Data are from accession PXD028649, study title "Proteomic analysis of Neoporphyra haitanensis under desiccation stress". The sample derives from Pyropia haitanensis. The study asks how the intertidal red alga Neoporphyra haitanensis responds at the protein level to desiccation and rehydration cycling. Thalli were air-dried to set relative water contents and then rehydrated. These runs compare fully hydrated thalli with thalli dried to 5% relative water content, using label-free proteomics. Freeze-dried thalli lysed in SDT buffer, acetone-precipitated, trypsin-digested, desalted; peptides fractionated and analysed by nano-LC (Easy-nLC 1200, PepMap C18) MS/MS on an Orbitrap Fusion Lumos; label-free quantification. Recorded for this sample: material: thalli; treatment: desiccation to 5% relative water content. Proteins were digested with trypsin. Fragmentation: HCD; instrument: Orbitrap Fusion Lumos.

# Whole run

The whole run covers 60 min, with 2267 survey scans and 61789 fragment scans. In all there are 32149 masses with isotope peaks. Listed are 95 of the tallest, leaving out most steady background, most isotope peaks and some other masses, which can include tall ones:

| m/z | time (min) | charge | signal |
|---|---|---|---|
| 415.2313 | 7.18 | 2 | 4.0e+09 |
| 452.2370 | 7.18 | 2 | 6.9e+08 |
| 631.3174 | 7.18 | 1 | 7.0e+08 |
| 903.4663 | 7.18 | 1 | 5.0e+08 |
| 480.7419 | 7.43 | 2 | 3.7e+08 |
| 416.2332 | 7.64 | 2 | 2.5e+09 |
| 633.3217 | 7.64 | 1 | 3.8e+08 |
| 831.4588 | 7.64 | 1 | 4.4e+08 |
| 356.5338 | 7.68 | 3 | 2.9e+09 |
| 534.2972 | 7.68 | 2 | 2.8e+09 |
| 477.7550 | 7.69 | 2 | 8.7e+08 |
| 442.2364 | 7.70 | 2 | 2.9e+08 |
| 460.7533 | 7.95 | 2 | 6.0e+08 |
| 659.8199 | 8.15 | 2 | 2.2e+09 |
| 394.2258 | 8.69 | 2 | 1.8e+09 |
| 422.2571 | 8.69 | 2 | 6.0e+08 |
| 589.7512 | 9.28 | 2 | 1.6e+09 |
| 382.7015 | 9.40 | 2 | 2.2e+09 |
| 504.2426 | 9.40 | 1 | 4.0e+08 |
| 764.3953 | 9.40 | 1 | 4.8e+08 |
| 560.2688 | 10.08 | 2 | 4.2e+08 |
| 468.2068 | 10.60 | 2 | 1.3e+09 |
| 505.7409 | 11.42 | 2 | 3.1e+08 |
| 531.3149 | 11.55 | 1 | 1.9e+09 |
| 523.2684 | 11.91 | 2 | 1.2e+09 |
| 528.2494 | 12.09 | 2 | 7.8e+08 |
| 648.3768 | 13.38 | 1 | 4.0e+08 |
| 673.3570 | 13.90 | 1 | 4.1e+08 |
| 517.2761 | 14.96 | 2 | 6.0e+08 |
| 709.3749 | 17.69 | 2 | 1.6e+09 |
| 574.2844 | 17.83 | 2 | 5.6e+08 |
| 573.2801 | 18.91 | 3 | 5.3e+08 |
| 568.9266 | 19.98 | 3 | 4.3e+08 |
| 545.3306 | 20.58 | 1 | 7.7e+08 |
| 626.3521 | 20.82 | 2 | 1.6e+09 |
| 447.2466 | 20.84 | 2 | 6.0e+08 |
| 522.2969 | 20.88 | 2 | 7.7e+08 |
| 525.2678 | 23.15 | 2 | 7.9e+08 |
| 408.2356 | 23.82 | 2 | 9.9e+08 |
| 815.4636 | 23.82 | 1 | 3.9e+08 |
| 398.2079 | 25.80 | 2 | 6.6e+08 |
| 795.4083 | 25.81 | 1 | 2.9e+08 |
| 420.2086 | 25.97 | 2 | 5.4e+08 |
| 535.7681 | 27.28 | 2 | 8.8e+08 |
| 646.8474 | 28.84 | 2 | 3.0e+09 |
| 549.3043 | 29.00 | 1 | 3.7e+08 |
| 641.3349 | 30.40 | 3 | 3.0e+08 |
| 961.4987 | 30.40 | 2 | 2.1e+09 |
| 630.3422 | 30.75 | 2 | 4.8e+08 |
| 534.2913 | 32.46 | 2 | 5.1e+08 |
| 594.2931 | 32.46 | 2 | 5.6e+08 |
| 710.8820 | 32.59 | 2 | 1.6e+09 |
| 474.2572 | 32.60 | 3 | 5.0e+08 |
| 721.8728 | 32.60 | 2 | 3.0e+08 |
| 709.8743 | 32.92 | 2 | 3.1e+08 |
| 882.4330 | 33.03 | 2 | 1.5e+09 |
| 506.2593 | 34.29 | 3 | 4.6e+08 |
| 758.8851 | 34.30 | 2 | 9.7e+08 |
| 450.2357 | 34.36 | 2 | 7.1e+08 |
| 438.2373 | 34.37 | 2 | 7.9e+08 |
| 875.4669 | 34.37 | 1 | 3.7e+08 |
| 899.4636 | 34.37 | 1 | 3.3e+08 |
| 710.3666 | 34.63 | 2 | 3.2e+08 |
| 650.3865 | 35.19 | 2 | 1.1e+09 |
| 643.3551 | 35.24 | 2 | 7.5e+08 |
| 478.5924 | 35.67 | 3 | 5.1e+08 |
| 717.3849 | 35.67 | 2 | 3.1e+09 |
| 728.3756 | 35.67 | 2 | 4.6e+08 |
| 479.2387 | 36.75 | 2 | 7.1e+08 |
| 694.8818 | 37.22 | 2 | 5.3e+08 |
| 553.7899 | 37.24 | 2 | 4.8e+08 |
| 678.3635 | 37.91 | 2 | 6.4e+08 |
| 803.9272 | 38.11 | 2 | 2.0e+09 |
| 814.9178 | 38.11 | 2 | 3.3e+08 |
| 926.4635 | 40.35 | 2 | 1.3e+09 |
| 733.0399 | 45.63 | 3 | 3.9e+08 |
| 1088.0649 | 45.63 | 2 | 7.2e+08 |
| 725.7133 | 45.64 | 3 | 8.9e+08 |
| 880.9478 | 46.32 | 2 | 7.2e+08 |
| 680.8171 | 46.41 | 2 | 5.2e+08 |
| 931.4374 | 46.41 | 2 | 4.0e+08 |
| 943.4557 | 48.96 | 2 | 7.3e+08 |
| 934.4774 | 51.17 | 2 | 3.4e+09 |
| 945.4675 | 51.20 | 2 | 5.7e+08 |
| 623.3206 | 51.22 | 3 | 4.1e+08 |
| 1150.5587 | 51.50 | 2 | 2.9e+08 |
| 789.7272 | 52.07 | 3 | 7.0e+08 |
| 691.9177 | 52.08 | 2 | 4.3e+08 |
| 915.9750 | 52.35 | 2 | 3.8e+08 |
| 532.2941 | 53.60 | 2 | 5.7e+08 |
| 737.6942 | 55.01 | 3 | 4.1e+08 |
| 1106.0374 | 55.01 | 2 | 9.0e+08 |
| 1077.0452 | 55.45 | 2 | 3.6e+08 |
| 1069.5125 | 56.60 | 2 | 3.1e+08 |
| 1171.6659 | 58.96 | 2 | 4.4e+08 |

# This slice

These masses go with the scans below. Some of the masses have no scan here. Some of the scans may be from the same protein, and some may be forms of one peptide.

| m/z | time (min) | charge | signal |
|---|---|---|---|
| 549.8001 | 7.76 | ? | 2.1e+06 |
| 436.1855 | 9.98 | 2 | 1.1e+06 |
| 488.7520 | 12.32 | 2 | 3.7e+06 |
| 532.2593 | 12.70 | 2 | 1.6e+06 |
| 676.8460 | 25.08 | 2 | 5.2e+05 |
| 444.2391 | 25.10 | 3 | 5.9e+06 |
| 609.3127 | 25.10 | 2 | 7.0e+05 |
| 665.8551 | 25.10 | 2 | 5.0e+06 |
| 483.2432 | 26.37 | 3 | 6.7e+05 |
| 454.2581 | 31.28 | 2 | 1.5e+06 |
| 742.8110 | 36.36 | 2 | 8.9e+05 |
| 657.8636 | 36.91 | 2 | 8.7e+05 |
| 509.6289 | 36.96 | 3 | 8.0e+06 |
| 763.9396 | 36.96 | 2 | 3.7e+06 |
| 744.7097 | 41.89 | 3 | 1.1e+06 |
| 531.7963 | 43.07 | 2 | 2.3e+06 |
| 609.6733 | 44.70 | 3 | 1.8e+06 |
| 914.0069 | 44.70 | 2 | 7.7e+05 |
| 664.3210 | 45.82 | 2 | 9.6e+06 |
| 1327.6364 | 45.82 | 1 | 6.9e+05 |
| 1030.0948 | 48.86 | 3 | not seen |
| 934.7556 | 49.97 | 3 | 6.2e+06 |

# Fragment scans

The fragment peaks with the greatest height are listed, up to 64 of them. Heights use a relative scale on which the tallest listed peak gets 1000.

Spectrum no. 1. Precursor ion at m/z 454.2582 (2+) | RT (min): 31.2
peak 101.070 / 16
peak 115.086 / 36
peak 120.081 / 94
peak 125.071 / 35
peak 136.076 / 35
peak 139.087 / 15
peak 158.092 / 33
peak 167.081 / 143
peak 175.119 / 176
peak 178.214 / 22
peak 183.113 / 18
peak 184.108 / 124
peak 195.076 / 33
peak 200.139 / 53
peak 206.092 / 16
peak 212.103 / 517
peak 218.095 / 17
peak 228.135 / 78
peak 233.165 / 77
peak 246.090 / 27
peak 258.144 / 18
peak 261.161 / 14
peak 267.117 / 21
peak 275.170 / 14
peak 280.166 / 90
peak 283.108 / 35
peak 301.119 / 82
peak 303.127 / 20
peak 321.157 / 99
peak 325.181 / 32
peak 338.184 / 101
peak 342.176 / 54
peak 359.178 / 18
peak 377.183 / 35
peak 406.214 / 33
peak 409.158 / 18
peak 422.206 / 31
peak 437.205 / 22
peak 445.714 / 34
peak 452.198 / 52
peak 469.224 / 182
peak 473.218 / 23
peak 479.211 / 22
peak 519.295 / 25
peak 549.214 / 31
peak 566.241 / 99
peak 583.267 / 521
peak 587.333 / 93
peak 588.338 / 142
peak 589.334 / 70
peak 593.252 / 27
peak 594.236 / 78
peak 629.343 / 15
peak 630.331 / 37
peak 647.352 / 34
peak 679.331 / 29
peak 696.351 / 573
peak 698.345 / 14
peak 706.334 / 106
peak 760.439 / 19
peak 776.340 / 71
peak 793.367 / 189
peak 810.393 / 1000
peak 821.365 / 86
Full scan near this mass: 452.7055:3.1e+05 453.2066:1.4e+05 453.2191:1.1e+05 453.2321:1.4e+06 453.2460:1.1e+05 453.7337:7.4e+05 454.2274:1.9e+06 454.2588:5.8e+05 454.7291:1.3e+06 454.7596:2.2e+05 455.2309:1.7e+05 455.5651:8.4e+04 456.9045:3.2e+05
First choice: FLQIMQK (prob. 80%) / other (prob. 20%)
From: 40S ribosomal protein S15a (H2ELY4, Pyropia haitanensis), if the peptide is right
Matched peaks:
m/z 275.170: y2
m/z 406.214: y3
m/z 519.295: y4
m/z 647.352: y5
m/z 760.439: y6
m/z 261.161: b2
m/z 258.144: y2-NH3
m/z 630.331: y5-NH3
m/z 233.165: a2
m/z 101.070: Imm-Q
m/z 120.081: Imm-F

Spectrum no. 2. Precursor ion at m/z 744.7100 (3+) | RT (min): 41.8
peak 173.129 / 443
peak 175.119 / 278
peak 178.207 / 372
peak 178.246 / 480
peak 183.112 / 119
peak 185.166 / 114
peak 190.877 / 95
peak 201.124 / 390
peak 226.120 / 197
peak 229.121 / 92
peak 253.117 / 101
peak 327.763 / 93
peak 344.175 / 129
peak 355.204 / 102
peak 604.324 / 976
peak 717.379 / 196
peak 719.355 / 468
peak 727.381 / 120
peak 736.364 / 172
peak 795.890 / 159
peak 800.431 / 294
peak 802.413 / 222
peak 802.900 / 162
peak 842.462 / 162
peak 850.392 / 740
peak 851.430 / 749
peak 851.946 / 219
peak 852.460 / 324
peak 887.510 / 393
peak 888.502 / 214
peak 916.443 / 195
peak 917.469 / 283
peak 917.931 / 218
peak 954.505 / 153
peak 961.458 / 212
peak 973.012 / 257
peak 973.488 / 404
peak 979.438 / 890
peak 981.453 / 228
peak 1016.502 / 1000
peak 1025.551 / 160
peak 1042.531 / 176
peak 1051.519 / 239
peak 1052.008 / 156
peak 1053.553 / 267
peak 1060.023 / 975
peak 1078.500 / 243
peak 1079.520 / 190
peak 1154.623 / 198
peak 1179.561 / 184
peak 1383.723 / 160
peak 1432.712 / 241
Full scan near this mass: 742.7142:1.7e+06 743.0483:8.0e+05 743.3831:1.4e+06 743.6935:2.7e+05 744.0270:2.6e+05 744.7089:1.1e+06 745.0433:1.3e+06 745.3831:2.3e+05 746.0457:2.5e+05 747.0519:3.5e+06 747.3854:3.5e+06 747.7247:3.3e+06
First choice: LSSNELRPGVTVEMDGSVWR (prob. 99%)
From: Uncharacterized protein (I4F81_004901, A0ACC3BWR1, Pyropia yezoensis)
Matched peaks:
m/z 175.119: y1
m/z 604.324: y5
m/z 719.355: y6
m/z 850.392: y7
m/z 979.438: y8
m/z 1078.500: y9
m/z 1179.561: y10
m/z 1432.712: y13
m/z 851.430: y15²⁺
m/z 1016.502: y18²⁺
m/z 1060.023: y19²⁺
m/z 201.124: b2
m/z 800.431: b7
m/z 954.505: b9
m/z 1154.623: b11
m/z 344.175: y2-NH3
m/z 1051.519: y19-NH3²⁺
m/z 183.112: b2-H2O
m/z 173.129: a2
m/z 229.121: internal VE

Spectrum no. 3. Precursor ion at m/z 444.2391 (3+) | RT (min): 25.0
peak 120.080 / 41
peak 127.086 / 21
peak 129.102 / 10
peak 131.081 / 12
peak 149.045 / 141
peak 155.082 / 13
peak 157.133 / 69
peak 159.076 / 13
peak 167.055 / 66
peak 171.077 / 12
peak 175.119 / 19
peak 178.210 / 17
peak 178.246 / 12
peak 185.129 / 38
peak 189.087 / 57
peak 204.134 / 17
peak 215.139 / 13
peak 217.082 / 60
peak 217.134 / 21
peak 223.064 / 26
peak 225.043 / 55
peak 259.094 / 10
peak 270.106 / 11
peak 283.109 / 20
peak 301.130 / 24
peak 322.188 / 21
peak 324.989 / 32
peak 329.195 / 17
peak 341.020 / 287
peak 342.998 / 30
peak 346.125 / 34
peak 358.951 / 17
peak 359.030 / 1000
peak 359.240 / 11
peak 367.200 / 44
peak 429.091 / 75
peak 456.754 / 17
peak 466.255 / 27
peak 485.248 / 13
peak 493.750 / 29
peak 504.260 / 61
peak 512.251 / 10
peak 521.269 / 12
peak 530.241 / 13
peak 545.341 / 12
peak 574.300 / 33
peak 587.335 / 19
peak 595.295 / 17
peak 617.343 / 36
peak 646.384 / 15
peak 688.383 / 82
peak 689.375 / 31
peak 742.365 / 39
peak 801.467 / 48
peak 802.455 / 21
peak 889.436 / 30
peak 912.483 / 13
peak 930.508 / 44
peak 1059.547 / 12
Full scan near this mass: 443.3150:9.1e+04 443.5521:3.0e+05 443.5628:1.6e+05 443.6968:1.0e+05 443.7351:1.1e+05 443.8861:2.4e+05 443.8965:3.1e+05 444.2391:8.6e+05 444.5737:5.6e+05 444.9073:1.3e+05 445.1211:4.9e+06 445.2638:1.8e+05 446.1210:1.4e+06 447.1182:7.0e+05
First choice: LASEELAIHYGK (prob. 99%)
From: Uncharacterized protein (I4F81_004371, A0ACC3BVT1, Pyropia yezoensis)
Matched peaks:
m/z 204.134: y2
m/z 367.200: y3
m/z 504.260: y4
m/z 617.343: y5
m/z 688.383: y6
m/z 801.467: y7
m/z 930.508: y8
m/z 1059.547: y9
m/z 185.129: b2
m/z 530.241: b5
m/z 129.102: y1-H2O
m/z 912.483: y8-H2O
m/z 456.754: y8-H2O²⁺
m/z 521.269: y9-H2O²⁺
m/z 157.133: a2

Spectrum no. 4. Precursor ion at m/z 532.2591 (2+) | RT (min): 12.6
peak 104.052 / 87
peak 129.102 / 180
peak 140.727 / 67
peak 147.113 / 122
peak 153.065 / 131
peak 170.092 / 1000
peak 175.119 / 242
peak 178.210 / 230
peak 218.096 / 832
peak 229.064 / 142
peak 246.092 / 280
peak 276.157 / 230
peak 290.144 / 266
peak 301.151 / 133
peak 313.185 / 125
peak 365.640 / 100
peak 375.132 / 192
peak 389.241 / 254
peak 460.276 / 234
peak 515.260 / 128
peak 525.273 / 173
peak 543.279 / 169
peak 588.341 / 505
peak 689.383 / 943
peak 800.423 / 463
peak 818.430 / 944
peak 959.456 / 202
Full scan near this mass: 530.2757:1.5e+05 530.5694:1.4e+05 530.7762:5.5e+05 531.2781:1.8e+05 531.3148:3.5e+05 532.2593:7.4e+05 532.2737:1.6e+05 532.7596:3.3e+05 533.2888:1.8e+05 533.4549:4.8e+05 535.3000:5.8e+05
First choice: NMETGAALEK (prob. 99%)
From: Uncharacterized protein (I4F81_004901, A0ACC3BWR1, Pyropia yezoensis)
Matched peaks:
m/z 147.113: y1
m/z 276.157: y2
m/z 389.241: y3
m/z 460.276: y4
m/z 588.341: y6
m/z 689.383: y7
m/z 818.430: y8
m/z 246.092: b2
m/z 375.132: b3
m/z 129.102: y1-H2O
m/z 800.423: y8-H2O
m/z 229.064: b2-NH3
m/z 218.096: a2
m/z 301.151: internal TGAA
m/z 104.052: Imm-M

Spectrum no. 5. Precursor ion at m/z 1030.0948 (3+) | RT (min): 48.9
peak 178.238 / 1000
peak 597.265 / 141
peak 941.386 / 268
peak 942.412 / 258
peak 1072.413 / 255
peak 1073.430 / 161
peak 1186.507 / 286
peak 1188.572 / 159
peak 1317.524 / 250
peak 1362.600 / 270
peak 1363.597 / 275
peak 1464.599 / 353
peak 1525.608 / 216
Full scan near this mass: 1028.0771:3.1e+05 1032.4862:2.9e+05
First choice: ISMQHTYVDGDDYVFMNMETYDEER (prob. 60%) / other (prob. 40%)
From: Uncharacterized protein (I4F81_004901, A0ACC3BWR1, Pyropia yezoensis), if the peptide is right
Matched peaks:
m/z 941.386: y7
m/z 1072.413: y8
m/z 1317.524: y10
m/z 1464.599: y11
m/z 1525.608: b13

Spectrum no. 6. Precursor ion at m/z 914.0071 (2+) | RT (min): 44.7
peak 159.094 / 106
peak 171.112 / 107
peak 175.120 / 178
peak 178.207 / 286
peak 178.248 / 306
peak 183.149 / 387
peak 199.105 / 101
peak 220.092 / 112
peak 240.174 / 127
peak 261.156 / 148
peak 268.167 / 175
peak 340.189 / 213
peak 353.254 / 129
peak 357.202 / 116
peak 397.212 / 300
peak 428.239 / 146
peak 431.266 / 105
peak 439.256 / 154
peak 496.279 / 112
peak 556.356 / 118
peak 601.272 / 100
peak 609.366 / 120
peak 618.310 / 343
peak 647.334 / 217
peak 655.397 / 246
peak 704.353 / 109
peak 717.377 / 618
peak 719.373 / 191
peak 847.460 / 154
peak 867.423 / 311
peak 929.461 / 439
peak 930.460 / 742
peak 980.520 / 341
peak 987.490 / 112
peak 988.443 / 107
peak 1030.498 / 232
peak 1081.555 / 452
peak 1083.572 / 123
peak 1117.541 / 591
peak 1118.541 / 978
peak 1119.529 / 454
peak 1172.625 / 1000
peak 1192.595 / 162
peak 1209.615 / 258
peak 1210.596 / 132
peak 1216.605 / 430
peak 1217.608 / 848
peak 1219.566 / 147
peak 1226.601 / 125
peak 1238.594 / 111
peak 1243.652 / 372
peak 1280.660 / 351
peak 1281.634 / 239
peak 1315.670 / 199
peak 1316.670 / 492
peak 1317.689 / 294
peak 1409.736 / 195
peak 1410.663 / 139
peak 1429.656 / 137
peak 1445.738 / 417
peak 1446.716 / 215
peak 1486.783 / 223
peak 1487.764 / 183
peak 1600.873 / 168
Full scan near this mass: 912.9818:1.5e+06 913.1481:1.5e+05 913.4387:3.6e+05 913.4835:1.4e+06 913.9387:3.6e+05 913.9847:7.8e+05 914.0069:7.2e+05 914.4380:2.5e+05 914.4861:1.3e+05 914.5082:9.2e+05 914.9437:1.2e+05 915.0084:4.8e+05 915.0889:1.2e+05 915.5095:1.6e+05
First choice: no confident match

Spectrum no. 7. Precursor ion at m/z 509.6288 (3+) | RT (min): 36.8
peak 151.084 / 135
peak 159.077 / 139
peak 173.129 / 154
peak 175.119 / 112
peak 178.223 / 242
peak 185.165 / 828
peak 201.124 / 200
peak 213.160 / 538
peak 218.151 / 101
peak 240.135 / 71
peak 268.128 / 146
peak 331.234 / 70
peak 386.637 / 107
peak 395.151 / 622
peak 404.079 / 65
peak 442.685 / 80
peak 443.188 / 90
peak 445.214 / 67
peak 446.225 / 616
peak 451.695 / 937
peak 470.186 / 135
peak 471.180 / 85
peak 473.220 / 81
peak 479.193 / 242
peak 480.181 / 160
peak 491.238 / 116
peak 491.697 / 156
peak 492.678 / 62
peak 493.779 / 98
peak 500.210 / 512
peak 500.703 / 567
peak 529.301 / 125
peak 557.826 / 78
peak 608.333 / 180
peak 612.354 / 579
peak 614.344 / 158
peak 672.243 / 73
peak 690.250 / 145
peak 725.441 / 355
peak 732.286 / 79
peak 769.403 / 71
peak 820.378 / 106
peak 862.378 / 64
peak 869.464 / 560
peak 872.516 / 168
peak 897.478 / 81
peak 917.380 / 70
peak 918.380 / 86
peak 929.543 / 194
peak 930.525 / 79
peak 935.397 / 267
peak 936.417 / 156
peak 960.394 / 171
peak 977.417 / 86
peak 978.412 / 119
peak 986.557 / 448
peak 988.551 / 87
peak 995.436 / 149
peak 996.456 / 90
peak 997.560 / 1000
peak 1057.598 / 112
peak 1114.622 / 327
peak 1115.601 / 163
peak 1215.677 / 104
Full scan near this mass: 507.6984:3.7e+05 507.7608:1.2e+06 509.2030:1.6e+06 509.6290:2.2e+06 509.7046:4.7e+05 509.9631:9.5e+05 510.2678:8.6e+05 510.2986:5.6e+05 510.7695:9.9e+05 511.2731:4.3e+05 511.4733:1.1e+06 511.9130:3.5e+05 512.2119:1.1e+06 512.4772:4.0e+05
First choice: VLVTGAGGFIGSHLAK (prob. 99%)
From: Uncharacterized protein (I4F81_004371, A0ACC3BVT1, Pyropia yezoensis)
Matched peaks:
m/z 218.151: y2
m/z 331.234: y3
m/z 612.354: y6
m/z 725.441: y7
m/z 872.516: y8
m/z 929.543: y9
m/z 986.557: y10
m/z 493.779: y10²⁺
m/z 1057.598: y11
m/z 529.301: y11²⁺
m/z 1114.622: y12
m/z 1215.677: y13
m/z 608.333: y13²⁺
m/z 213.160: b2
m/z 201.124: y2-NH3
m/z 185.165: a2

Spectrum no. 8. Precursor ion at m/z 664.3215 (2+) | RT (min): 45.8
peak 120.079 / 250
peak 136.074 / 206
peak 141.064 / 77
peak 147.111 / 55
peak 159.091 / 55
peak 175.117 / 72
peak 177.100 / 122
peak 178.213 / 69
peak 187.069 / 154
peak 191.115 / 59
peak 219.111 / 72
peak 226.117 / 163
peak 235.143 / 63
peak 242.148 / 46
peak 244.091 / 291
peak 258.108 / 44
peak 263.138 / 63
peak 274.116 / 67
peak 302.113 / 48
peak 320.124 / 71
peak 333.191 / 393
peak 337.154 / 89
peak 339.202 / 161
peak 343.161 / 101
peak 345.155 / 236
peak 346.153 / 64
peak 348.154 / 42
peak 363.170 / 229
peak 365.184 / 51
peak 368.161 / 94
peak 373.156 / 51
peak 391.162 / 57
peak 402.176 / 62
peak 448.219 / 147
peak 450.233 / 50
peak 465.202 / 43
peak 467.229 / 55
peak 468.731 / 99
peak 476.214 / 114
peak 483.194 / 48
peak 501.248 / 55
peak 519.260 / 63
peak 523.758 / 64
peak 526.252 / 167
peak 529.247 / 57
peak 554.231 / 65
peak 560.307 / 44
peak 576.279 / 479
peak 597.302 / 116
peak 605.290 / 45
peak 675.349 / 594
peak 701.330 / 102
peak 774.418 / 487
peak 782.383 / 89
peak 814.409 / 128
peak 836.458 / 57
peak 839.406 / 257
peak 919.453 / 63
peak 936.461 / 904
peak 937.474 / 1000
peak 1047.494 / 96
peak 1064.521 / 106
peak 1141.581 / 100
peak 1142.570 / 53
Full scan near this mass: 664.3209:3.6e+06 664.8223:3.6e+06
First choice: ADGFYVVGADWK (prob. 99%)
From: Uncharacterized protein (I4F81_004371, A0ACC3BVT1, Pyropia yezoensis)
Matched peaks:
m/z 147.111: y1
m/z 333.191: y2
m/z 448.219: y3
m/z 519.260: y4
m/z 576.279: y5
m/z 675.349: y6
m/z 774.418: y7
m/z 937.474: y8
m/z 1141.581: y10
m/z 187.069: b2
m/z 244.091: b3
m/z 391.162: b4
m/z 554.231: b5
m/z 501.248: y4-H2O
m/z 919.453: y8-H2O
m/z 373.156: b4-H2O
m/z 363.170: a4
m/z 235.143: internal YV-CO
m/z 263.138: internal YV
m/z 302.113: internal DW
m/z 320.124: internal DGF
m/z 343.161: internal VGAD
m/z 368.161: internal GFY
m/z 467.229: internal GFYV
m/z 120.079: Imm-F
m/z 136.074: Imm-Y
m/z 159.091: Imm-W

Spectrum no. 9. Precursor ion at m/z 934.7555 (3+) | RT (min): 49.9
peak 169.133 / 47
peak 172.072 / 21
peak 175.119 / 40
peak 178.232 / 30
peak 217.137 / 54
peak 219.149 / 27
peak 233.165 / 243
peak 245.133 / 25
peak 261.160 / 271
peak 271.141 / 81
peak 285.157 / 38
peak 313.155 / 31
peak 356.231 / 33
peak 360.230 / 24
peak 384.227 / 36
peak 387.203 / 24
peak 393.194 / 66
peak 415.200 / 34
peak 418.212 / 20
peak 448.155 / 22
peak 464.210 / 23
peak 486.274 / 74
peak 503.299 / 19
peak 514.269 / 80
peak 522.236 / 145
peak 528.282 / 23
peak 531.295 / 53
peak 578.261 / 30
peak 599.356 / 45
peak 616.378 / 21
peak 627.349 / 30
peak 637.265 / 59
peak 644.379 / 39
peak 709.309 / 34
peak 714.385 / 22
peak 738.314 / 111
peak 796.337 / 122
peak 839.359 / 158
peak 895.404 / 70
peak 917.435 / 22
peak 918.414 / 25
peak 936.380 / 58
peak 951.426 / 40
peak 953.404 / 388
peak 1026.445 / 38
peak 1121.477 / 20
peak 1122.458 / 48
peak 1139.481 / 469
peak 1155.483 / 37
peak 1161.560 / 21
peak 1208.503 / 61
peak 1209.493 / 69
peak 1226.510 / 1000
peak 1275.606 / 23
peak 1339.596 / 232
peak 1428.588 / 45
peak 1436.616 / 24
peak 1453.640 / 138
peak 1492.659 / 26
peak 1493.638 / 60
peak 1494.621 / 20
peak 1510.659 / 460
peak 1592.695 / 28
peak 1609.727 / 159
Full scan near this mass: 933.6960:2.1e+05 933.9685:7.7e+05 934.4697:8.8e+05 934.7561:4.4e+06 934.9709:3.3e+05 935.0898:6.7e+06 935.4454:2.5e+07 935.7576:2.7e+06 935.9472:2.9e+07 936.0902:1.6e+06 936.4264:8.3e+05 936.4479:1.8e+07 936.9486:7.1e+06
First choice: LMNSDFKDPLNVGSEEMVSMNDMAK (prob. 90%)
From: Uncharacterized protein (I4F81_004371, A0ACC3BVT1, Pyropia yezoensis)
Matched peaks:
m/z 578.261: y5
m/z 709.309: y6
m/z 796.337: y7
m/z 895.404: y8
m/z 1026.445: y9
m/z 1155.483: y10
m/z 1428.588: y13
m/z 245.133: b2
m/z 951.426: b8
m/z 1161.560: b10
m/z 1275.606: b11
m/z 217.137: a2
Likely also present: LFVGNLSWNTTDESMR (2+, m/z 935.45): y1 175.119, b2 261.160, b3 360.230, y3 393.194, y4 522.236, b5 531.295, y5 637.265, b6 644.379, y6 738.314, y7 839.359, y8 953.404, y9 1139.481, y10 1226.510, y11 1339.596, y12 1453.640, y13 1510.659, y14 1609.727

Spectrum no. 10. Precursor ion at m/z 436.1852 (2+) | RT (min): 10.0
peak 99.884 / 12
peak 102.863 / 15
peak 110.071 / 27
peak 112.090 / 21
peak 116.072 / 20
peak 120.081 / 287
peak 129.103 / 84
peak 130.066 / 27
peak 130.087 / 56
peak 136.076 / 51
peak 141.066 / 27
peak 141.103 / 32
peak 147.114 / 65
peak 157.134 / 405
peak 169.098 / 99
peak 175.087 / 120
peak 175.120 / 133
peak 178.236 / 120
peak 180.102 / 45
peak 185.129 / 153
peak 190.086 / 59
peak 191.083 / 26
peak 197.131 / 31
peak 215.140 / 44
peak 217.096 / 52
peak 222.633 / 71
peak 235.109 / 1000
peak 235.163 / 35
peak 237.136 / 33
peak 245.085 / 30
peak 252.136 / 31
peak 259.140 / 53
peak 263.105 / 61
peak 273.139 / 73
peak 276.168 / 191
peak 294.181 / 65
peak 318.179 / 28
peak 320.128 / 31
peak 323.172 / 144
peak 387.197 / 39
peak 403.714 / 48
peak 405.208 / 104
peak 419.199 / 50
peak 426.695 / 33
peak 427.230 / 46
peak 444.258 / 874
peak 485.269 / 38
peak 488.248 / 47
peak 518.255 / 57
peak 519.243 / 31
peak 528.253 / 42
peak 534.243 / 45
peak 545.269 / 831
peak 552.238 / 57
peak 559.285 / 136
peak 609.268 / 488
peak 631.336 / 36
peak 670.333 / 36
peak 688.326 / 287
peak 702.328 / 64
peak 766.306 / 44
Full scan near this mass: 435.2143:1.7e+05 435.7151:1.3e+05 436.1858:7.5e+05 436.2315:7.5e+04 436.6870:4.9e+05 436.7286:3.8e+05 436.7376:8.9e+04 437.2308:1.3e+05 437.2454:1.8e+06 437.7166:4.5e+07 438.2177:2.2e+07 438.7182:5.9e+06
First choice: DFGM(+15.99)ETR (prob. 80%) / other (prob. 20%)
From: Uncharacterized protein (I4F81_004371, A0ACC3BVT1, Pyropia yezoensis), if the peptide is right
Matched peaks:
m/z 175.120: y1
m/z 276.168: y2
m/z 405.208: y3
m/z 552.238: y4
m/z 609.268: y5
m/z 263.105: b2
m/z 320.128: b3
m/z 259.140: y2-NH3
m/z 387.197: y3-H2O
m/z 488.248: y4-CH4SO
m/z 534.243: y4-H2O
m/z 545.269: y5-CH4SO
m/z 235.109: a2
m/z 120.081: Imm-F

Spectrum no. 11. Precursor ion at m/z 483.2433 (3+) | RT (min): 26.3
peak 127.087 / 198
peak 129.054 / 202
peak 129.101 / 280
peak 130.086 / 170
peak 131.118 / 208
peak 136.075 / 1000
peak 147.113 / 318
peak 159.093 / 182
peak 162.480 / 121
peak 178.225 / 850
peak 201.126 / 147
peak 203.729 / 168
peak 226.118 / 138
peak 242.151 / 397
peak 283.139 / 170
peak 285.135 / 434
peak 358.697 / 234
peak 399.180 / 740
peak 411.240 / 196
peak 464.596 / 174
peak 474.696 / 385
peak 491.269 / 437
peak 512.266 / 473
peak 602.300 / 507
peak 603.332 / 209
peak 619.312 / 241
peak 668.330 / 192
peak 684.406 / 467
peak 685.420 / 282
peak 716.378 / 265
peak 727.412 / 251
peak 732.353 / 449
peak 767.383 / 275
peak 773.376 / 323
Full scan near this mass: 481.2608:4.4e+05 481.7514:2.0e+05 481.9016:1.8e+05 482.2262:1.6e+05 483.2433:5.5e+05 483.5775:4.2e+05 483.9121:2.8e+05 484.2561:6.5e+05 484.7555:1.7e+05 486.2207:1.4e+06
First choice: FHNIYGPQGTWK (prob. 99%)
From: Uncharacterized protein (I4F81_004371, A0ACC3BVT1, Pyropia yezoensis)
Matched peaks:
m/z 147.113: y1
m/z 491.269: y4
m/z 716.378: y6
m/z 358.697: y6²⁺
m/z 285.135: b2
m/z 399.180: b3
m/z 512.266: b4
m/z 732.353: b6
m/z 130.086: y1-NH3
m/z 602.300: y5-NH3
m/z 136.075: Imm-Y
m/z 159.093: Imm-W

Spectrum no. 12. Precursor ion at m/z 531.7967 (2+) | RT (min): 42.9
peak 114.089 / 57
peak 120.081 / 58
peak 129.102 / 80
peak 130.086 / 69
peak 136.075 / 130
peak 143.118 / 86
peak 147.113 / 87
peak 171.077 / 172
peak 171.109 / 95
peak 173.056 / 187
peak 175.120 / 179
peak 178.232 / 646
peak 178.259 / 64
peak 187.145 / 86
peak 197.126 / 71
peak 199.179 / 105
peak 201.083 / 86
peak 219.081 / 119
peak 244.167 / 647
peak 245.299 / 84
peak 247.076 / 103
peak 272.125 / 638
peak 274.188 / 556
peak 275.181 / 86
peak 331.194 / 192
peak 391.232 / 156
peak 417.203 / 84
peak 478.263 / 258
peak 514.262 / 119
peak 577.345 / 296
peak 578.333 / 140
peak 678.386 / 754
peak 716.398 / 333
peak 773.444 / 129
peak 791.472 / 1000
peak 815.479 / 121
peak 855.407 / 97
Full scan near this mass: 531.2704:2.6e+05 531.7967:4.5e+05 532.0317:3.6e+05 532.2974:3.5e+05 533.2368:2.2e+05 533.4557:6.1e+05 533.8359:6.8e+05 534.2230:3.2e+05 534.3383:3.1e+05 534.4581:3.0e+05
First choice: DGVLTVSFPK (prob. 99%)
From: Uncharacterized protein (I4F81_005531, A0ACC3BYE9, Pyropia yezoensis)
Matched peaks:
m/z 147.113: y1
m/z 244.167: y2
m/z 391.232: y3
m/z 478.263: y4
m/z 577.345: y5
m/z 678.386: y6
m/z 791.472: y7
m/z 173.056: b2
m/z 272.125: b3
m/z 129.102: y1-H2O
m/z 130.086: y1-NH3
m/z 120.081: Imm-F

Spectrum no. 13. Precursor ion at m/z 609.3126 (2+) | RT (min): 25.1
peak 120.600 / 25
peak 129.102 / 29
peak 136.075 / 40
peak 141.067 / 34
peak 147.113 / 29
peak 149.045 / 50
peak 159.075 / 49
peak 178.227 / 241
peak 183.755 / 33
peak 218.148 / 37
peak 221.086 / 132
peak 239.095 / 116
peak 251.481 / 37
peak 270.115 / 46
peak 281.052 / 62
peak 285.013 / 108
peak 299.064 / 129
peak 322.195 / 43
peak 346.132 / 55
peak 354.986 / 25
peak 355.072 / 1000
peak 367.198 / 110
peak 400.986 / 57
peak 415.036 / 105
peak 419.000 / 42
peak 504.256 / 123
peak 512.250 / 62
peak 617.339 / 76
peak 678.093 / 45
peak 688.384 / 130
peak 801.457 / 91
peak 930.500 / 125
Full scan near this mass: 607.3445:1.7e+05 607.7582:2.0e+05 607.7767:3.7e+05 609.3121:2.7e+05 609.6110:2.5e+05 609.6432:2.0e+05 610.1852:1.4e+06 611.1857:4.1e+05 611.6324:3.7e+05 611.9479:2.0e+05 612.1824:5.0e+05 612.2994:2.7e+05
Against scan 3, the neutral mass is about 113.08 Da lighter. The two peak together, so the shorter may have broken off the longer in the ion source. Shared peaks include scan 3's y3, y4, y5, y6, y7 and y8.
First choice: ASEELAIHYGK (prob. 99%)
From: Uncharacterized protein (I4F81_004371, A0ACC3BVT1, Pyropia yezoensis)
Matched peaks:
m/z 147.113: y1
m/z 367.198: y3
m/z 504.256: y4
m/z 617.339: y5
m/z 688.384: y6
m/z 801.457: y7
m/z 930.500: y8
m/z 159.075: b2
m/z 129.102: y1-H2O
m/z 141.067: b2-H2O
m/z 136.075: Imm-Y

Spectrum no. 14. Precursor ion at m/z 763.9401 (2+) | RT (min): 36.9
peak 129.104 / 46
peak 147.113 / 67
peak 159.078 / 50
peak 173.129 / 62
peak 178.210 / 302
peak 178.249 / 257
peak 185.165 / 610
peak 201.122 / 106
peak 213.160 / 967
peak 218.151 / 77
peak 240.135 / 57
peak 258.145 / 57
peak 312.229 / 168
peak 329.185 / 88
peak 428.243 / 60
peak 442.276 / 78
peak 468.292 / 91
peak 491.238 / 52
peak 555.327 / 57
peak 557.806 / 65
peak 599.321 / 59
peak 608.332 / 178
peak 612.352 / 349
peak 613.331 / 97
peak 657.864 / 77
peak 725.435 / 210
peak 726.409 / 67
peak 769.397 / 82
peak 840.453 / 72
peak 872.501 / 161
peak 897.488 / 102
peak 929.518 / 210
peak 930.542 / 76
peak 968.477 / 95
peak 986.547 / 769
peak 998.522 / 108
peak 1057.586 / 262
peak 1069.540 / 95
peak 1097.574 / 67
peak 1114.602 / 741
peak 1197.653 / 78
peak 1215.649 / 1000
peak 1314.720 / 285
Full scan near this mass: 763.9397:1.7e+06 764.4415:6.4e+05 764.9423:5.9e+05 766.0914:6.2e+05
The same neutral mass as scan 7, in a different charge state and at about the same time. Shared peaks include scan 7's y2, y6, y7, y8, y10, y11, y12 and y13²⁺.
First choice: VLVTGAGGFIGSHLAK (prob. 99%)
From: Uncharacterized protein (I4F81_004371, A0ACC3BVT1, Pyropia yezoensis)
Matched peaks:
m/z 147.113: y1
m/z 218.151: y2
m/z 468.292: y4
m/z 555.327: y5
m/z 612.352: y6
m/z 725.435: y7
m/z 872.501: y8
m/z 929.518: y9
m/z 986.547: y10
m/z 1057.586: y11
m/z 1114.602: y12
m/z 557.806: y12²⁺
m/z 1215.649: y13
m/z 608.332: y13²⁺
m/z 1314.720: y14
m/z 657.864: y14²⁺
m/z 213.160: b2
m/z 312.229: b3
m/z 129.104: y1-H2O
m/z 201.122: y2-NH3
m/z 428.243: y8-NH3²⁺
m/z 1097.574: y12-NH3
m/z 1197.653: y13-H2O
m/z 599.321: y13-H2O²⁺
m/z 185.165: a2
m/z 159.078: internal TG
m/z 240.135: internal VTG-H2O
m/z 258.145: internal VTG
m/z 329.185: internal VTGA

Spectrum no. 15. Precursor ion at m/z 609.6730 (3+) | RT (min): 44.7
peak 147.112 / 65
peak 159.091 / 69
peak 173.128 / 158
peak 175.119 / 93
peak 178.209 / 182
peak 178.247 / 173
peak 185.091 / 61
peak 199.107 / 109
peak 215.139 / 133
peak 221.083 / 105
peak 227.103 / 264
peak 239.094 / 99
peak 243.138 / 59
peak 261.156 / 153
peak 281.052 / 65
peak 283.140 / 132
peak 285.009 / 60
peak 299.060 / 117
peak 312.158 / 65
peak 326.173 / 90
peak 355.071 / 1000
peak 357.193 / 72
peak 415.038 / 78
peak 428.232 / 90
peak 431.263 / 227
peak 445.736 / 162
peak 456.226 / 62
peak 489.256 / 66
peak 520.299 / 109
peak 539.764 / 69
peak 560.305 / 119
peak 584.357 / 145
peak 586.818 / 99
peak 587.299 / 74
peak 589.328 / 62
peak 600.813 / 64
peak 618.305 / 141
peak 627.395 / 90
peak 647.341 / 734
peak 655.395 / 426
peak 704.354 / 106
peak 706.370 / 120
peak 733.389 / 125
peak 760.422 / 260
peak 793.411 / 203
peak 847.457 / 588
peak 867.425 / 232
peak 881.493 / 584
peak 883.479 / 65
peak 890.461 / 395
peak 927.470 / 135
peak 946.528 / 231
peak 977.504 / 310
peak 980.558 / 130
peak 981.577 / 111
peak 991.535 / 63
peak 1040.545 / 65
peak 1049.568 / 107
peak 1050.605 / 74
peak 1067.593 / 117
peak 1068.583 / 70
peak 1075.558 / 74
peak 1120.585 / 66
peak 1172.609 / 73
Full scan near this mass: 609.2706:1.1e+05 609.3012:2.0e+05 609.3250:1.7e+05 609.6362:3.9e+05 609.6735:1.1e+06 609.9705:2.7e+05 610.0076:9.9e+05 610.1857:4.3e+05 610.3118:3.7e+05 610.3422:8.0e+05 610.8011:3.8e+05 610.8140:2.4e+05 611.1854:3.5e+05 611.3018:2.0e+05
First choice: no confident match

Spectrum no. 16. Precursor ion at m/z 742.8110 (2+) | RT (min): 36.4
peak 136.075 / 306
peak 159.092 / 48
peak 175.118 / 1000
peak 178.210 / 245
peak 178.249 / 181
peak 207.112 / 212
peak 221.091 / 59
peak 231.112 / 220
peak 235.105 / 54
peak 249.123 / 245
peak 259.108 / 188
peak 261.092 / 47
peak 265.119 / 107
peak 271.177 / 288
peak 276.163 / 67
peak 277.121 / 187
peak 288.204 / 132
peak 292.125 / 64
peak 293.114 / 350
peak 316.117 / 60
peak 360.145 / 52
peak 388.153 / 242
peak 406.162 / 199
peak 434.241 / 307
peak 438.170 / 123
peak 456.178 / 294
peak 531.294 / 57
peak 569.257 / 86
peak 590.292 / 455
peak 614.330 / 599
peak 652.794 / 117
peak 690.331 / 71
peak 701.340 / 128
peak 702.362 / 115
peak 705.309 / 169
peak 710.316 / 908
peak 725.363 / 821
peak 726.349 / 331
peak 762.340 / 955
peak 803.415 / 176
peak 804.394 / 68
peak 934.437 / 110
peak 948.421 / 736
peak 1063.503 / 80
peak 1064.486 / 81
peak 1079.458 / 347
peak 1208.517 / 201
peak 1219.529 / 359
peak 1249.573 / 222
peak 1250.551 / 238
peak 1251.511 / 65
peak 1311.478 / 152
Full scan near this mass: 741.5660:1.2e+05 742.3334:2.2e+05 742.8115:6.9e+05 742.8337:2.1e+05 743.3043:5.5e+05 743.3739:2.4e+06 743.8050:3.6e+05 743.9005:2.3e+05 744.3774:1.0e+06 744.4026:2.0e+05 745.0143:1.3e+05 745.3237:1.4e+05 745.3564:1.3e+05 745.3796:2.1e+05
First choice: EFEMWGDGEQTR (prob. 99%)
From: Uncharacterized protein (I4F81_004371, A0ACC3BVT1, Pyropia yezoensis)
Matched peaks:
m/z 175.118: y1
m/z 276.163: y2
m/z 590.292: y5
m/z 705.309: y6
m/z 762.340: y7
m/z 948.421: y8
m/z 1079.458: y9
m/z 1208.517: y10
m/z 277.121: b2
m/z 406.162: b3
m/z 259.108: b2-H2O
m/z 388.153: b3-H2O
m/z 249.123: a2
m/z 159.092: Imm-W

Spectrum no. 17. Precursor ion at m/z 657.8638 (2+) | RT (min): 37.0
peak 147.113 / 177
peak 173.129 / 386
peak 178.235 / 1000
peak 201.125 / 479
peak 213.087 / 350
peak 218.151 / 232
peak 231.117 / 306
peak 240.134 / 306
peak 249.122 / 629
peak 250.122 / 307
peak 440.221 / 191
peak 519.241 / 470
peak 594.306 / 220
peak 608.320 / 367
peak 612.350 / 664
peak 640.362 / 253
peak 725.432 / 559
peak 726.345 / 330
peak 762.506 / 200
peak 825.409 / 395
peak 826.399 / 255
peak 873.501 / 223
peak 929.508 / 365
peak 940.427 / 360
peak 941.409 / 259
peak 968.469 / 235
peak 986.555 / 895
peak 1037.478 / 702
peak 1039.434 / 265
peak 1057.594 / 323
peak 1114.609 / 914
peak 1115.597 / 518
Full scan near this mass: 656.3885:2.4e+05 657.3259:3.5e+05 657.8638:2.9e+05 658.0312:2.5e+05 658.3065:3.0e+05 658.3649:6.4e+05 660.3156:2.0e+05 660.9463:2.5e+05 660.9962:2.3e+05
Against scan 7, this peptide measures about 212.15 Da lighter. Shared peaks include that scan's y2, y6, y7, y10, y11, y12 and y13²⁺.
First choice: VTGAGGFIGSHLAK (prob. 99%)
From: Uncharacterized protein (I4F81_004371, A0ACC3BVT1, Pyropia yezoensis)
Matched peaks:
m/z 147.113: y1
m/z 218.151: y2
m/z 612.350: y6
m/z 725.432: y7
m/z 929.508: y9
m/z 986.555: y10
m/z 1057.594: y11
m/z 1114.609: y12
m/z 608.320: y13²⁺
m/z 201.125: b2
m/z 240.134: b3-H2O
m/z 173.129: a2

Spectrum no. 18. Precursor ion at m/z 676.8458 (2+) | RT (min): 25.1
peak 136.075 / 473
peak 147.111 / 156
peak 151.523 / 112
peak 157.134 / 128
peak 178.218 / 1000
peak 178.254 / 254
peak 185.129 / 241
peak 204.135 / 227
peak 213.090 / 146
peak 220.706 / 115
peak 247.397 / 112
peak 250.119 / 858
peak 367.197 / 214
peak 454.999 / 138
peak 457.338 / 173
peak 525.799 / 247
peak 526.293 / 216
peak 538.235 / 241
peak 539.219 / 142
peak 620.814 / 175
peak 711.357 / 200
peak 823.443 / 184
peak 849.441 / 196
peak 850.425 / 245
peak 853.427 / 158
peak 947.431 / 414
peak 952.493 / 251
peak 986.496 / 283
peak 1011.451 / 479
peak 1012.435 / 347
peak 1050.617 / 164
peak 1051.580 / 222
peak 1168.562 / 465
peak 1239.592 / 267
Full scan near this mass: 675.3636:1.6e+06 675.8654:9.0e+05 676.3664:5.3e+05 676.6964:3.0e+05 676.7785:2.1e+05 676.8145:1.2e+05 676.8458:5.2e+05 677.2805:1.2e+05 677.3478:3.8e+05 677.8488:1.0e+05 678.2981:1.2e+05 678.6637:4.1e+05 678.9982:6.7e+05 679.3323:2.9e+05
Compared with scan 3, the neutral mass is about 21.98 Da heavier. Recurring here: scan 3's b2, y2 and y3. Shifted by that mass: that scan's y8 to 952.493.
First choice: LASEELAIHYGK + a sodium ion in place of a proton (+21.982 Da) (site open) (prob. 90%)
From: Uncharacterized protein (I4F81_004371, A0ACC3BVT1, Pyropia yezoensis)
Matched peaks:
m/z 147.111: y1
m/z 204.135: y2
m/z 367.197: y3
m/z 952.493: y8
m/z 1168.562: y10
m/z 1239.592: y11
m/z 185.129: b2
m/z 849.441: b8
m/z 986.496: b9
m/z 157.134: a2
m/z 136.075: Imm-Y

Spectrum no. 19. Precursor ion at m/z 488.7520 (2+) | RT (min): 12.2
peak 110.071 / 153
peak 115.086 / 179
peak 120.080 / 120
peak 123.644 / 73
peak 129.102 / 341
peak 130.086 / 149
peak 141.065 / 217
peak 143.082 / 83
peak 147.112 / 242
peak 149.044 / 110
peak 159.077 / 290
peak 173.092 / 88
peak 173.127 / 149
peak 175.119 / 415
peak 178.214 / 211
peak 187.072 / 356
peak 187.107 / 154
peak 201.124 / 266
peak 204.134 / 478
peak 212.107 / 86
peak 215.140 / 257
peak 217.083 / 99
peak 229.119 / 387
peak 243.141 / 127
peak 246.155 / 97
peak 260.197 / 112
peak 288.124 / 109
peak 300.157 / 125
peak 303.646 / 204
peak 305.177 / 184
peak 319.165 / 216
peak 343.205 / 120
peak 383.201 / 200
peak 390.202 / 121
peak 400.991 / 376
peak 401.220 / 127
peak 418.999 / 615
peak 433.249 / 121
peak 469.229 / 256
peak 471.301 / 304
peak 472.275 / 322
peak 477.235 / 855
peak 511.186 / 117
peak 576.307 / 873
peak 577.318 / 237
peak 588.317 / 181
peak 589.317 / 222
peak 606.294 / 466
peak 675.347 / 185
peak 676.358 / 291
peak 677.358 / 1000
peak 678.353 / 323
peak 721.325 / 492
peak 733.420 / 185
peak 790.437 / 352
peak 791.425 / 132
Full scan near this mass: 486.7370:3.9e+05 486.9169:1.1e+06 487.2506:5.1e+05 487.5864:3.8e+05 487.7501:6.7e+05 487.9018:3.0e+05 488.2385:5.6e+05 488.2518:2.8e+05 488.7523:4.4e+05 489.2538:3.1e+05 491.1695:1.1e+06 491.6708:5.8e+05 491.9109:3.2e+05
First choice: ADLTVSADGK (prob. 99%)
From: Uncharacterized protein (I4F81_005531, A0ACC3BYE9, Pyropia yezoensis)
Matched peaks:
m/z 147.112: y1
m/z 204.134: y2
m/z 319.165: y3
m/z 390.202: y4
m/z 477.235: y5
m/z 576.307: y6
m/z 677.358: y7
m/z 790.437: y8
m/z 187.072: b2
m/z 300.157: b3
m/z 129.102: y1-H2O
m/z 130.086: y1-NH3
m/z 187.107: y2-NH3
m/z 383.201: b4-H2O
m/z 159.077: a2

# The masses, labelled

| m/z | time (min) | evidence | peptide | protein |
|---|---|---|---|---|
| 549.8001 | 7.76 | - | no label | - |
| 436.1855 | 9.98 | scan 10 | DFGM(+15.99)ETR (uncertain) | Uncharacterized protein (A0ACC3BVT1), if the peptide is right |
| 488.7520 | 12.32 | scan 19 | ADLTVSADGK | Uncharacterized protein (A0ACC3BYE9) |
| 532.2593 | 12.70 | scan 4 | NMETGAALEK | Uncharacterized protein (A0ACC3BWR1) |
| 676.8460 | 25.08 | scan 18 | LASEELAIHYGK and a sodium ion in place of a proton (+21.982 Da), position not fixed by the fragments | Uncharacterized protein (A0ACC3BVT1) |
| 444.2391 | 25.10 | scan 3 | LASEELAIHYGK | Uncharacterized protein (A0ACC3BVT1) |
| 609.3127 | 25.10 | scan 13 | ASEELAIHYGK | Uncharacterized protein (A0ACC3BVT1) |
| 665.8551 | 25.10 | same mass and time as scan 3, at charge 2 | LASEELAIHYGK | Uncharacterized protein (A0ACC3BVT1) |
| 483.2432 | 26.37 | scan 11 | FHNIYGPQGTWK | Uncharacterized protein (A0ACC3BVT1) |
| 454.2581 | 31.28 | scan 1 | FLQIMQK (uncertain) | 40S ribosomal protein S15a (H2ELY4), if the peptide is right |
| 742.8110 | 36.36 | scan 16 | EFEMWGDGEQTR | Uncharacterized protein (A0ACC3BVT1) |
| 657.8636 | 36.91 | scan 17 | VTGAGGFIGSHLAK | Uncharacterized protein (A0ACC3BVT1) |
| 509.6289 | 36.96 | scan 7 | VLVTGAGGFIGSHLAK | Uncharacterized protein (A0ACC3BVT1) |
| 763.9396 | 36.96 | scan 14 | VLVTGAGGFIGSHLAK | Uncharacterized protein (A0ACC3BVT1) |
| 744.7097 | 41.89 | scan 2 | LSSNELRPGVTVEMDGSVWR | Uncharacterized protein (A0ACC3BWR1) |
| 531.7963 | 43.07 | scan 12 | DGVLTVSFPK | Uncharacterized protein (A0ACC3BYE9) |
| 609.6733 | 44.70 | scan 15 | no label | - |
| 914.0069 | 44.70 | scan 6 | no label | - |
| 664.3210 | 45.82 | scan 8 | ADGFYVVGADWK | Uncharacterized protein (A0ACC3BVT1) |
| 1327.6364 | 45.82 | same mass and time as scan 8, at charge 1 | ADGFYVVGADWK | Uncharacterized protein (A0ACC3BVT1) |
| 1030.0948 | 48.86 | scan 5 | ISMQHTYVDGDDYVFMNMETYDEER (uncertain) | Uncharacterized protein (A0ACC3BWR1), if the peptide is right |
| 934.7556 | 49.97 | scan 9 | LMNSDFKDPLNVGSEEMVSMNDMAK | Uncharacterized protein (A0ACC3BVT1) |

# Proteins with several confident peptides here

- Scans 2 and 4: 2 peptides of Uncharacterized protein (I4F81_004901, A0ACC3BWR1, Pyropia yezoensis). These scans cover residues 63-82 and 104-113 of its 248 residues. Scan 5 may belong here too.
- Scans 3, 7, 8, 9, 11, 13, 14, 16, 17 and 18: 8 peptides of Uncharacterized protein (I4F81_004371, A0ACC3BVT1, Pyropia yezoensis). These scans cover residues 8-23, 27-38, 157-168, 179-190, 210-221 and 236-260 of its 351 residues. Scan 10 may belong here too.
- Scans 12 and 19: 2 peptides of Uncharacterized protein (I4F81_005531, A0ACC3BYE9, Pyropia yezoensis). These scans cover residues 136-145 and 217-226 of its 246 residues.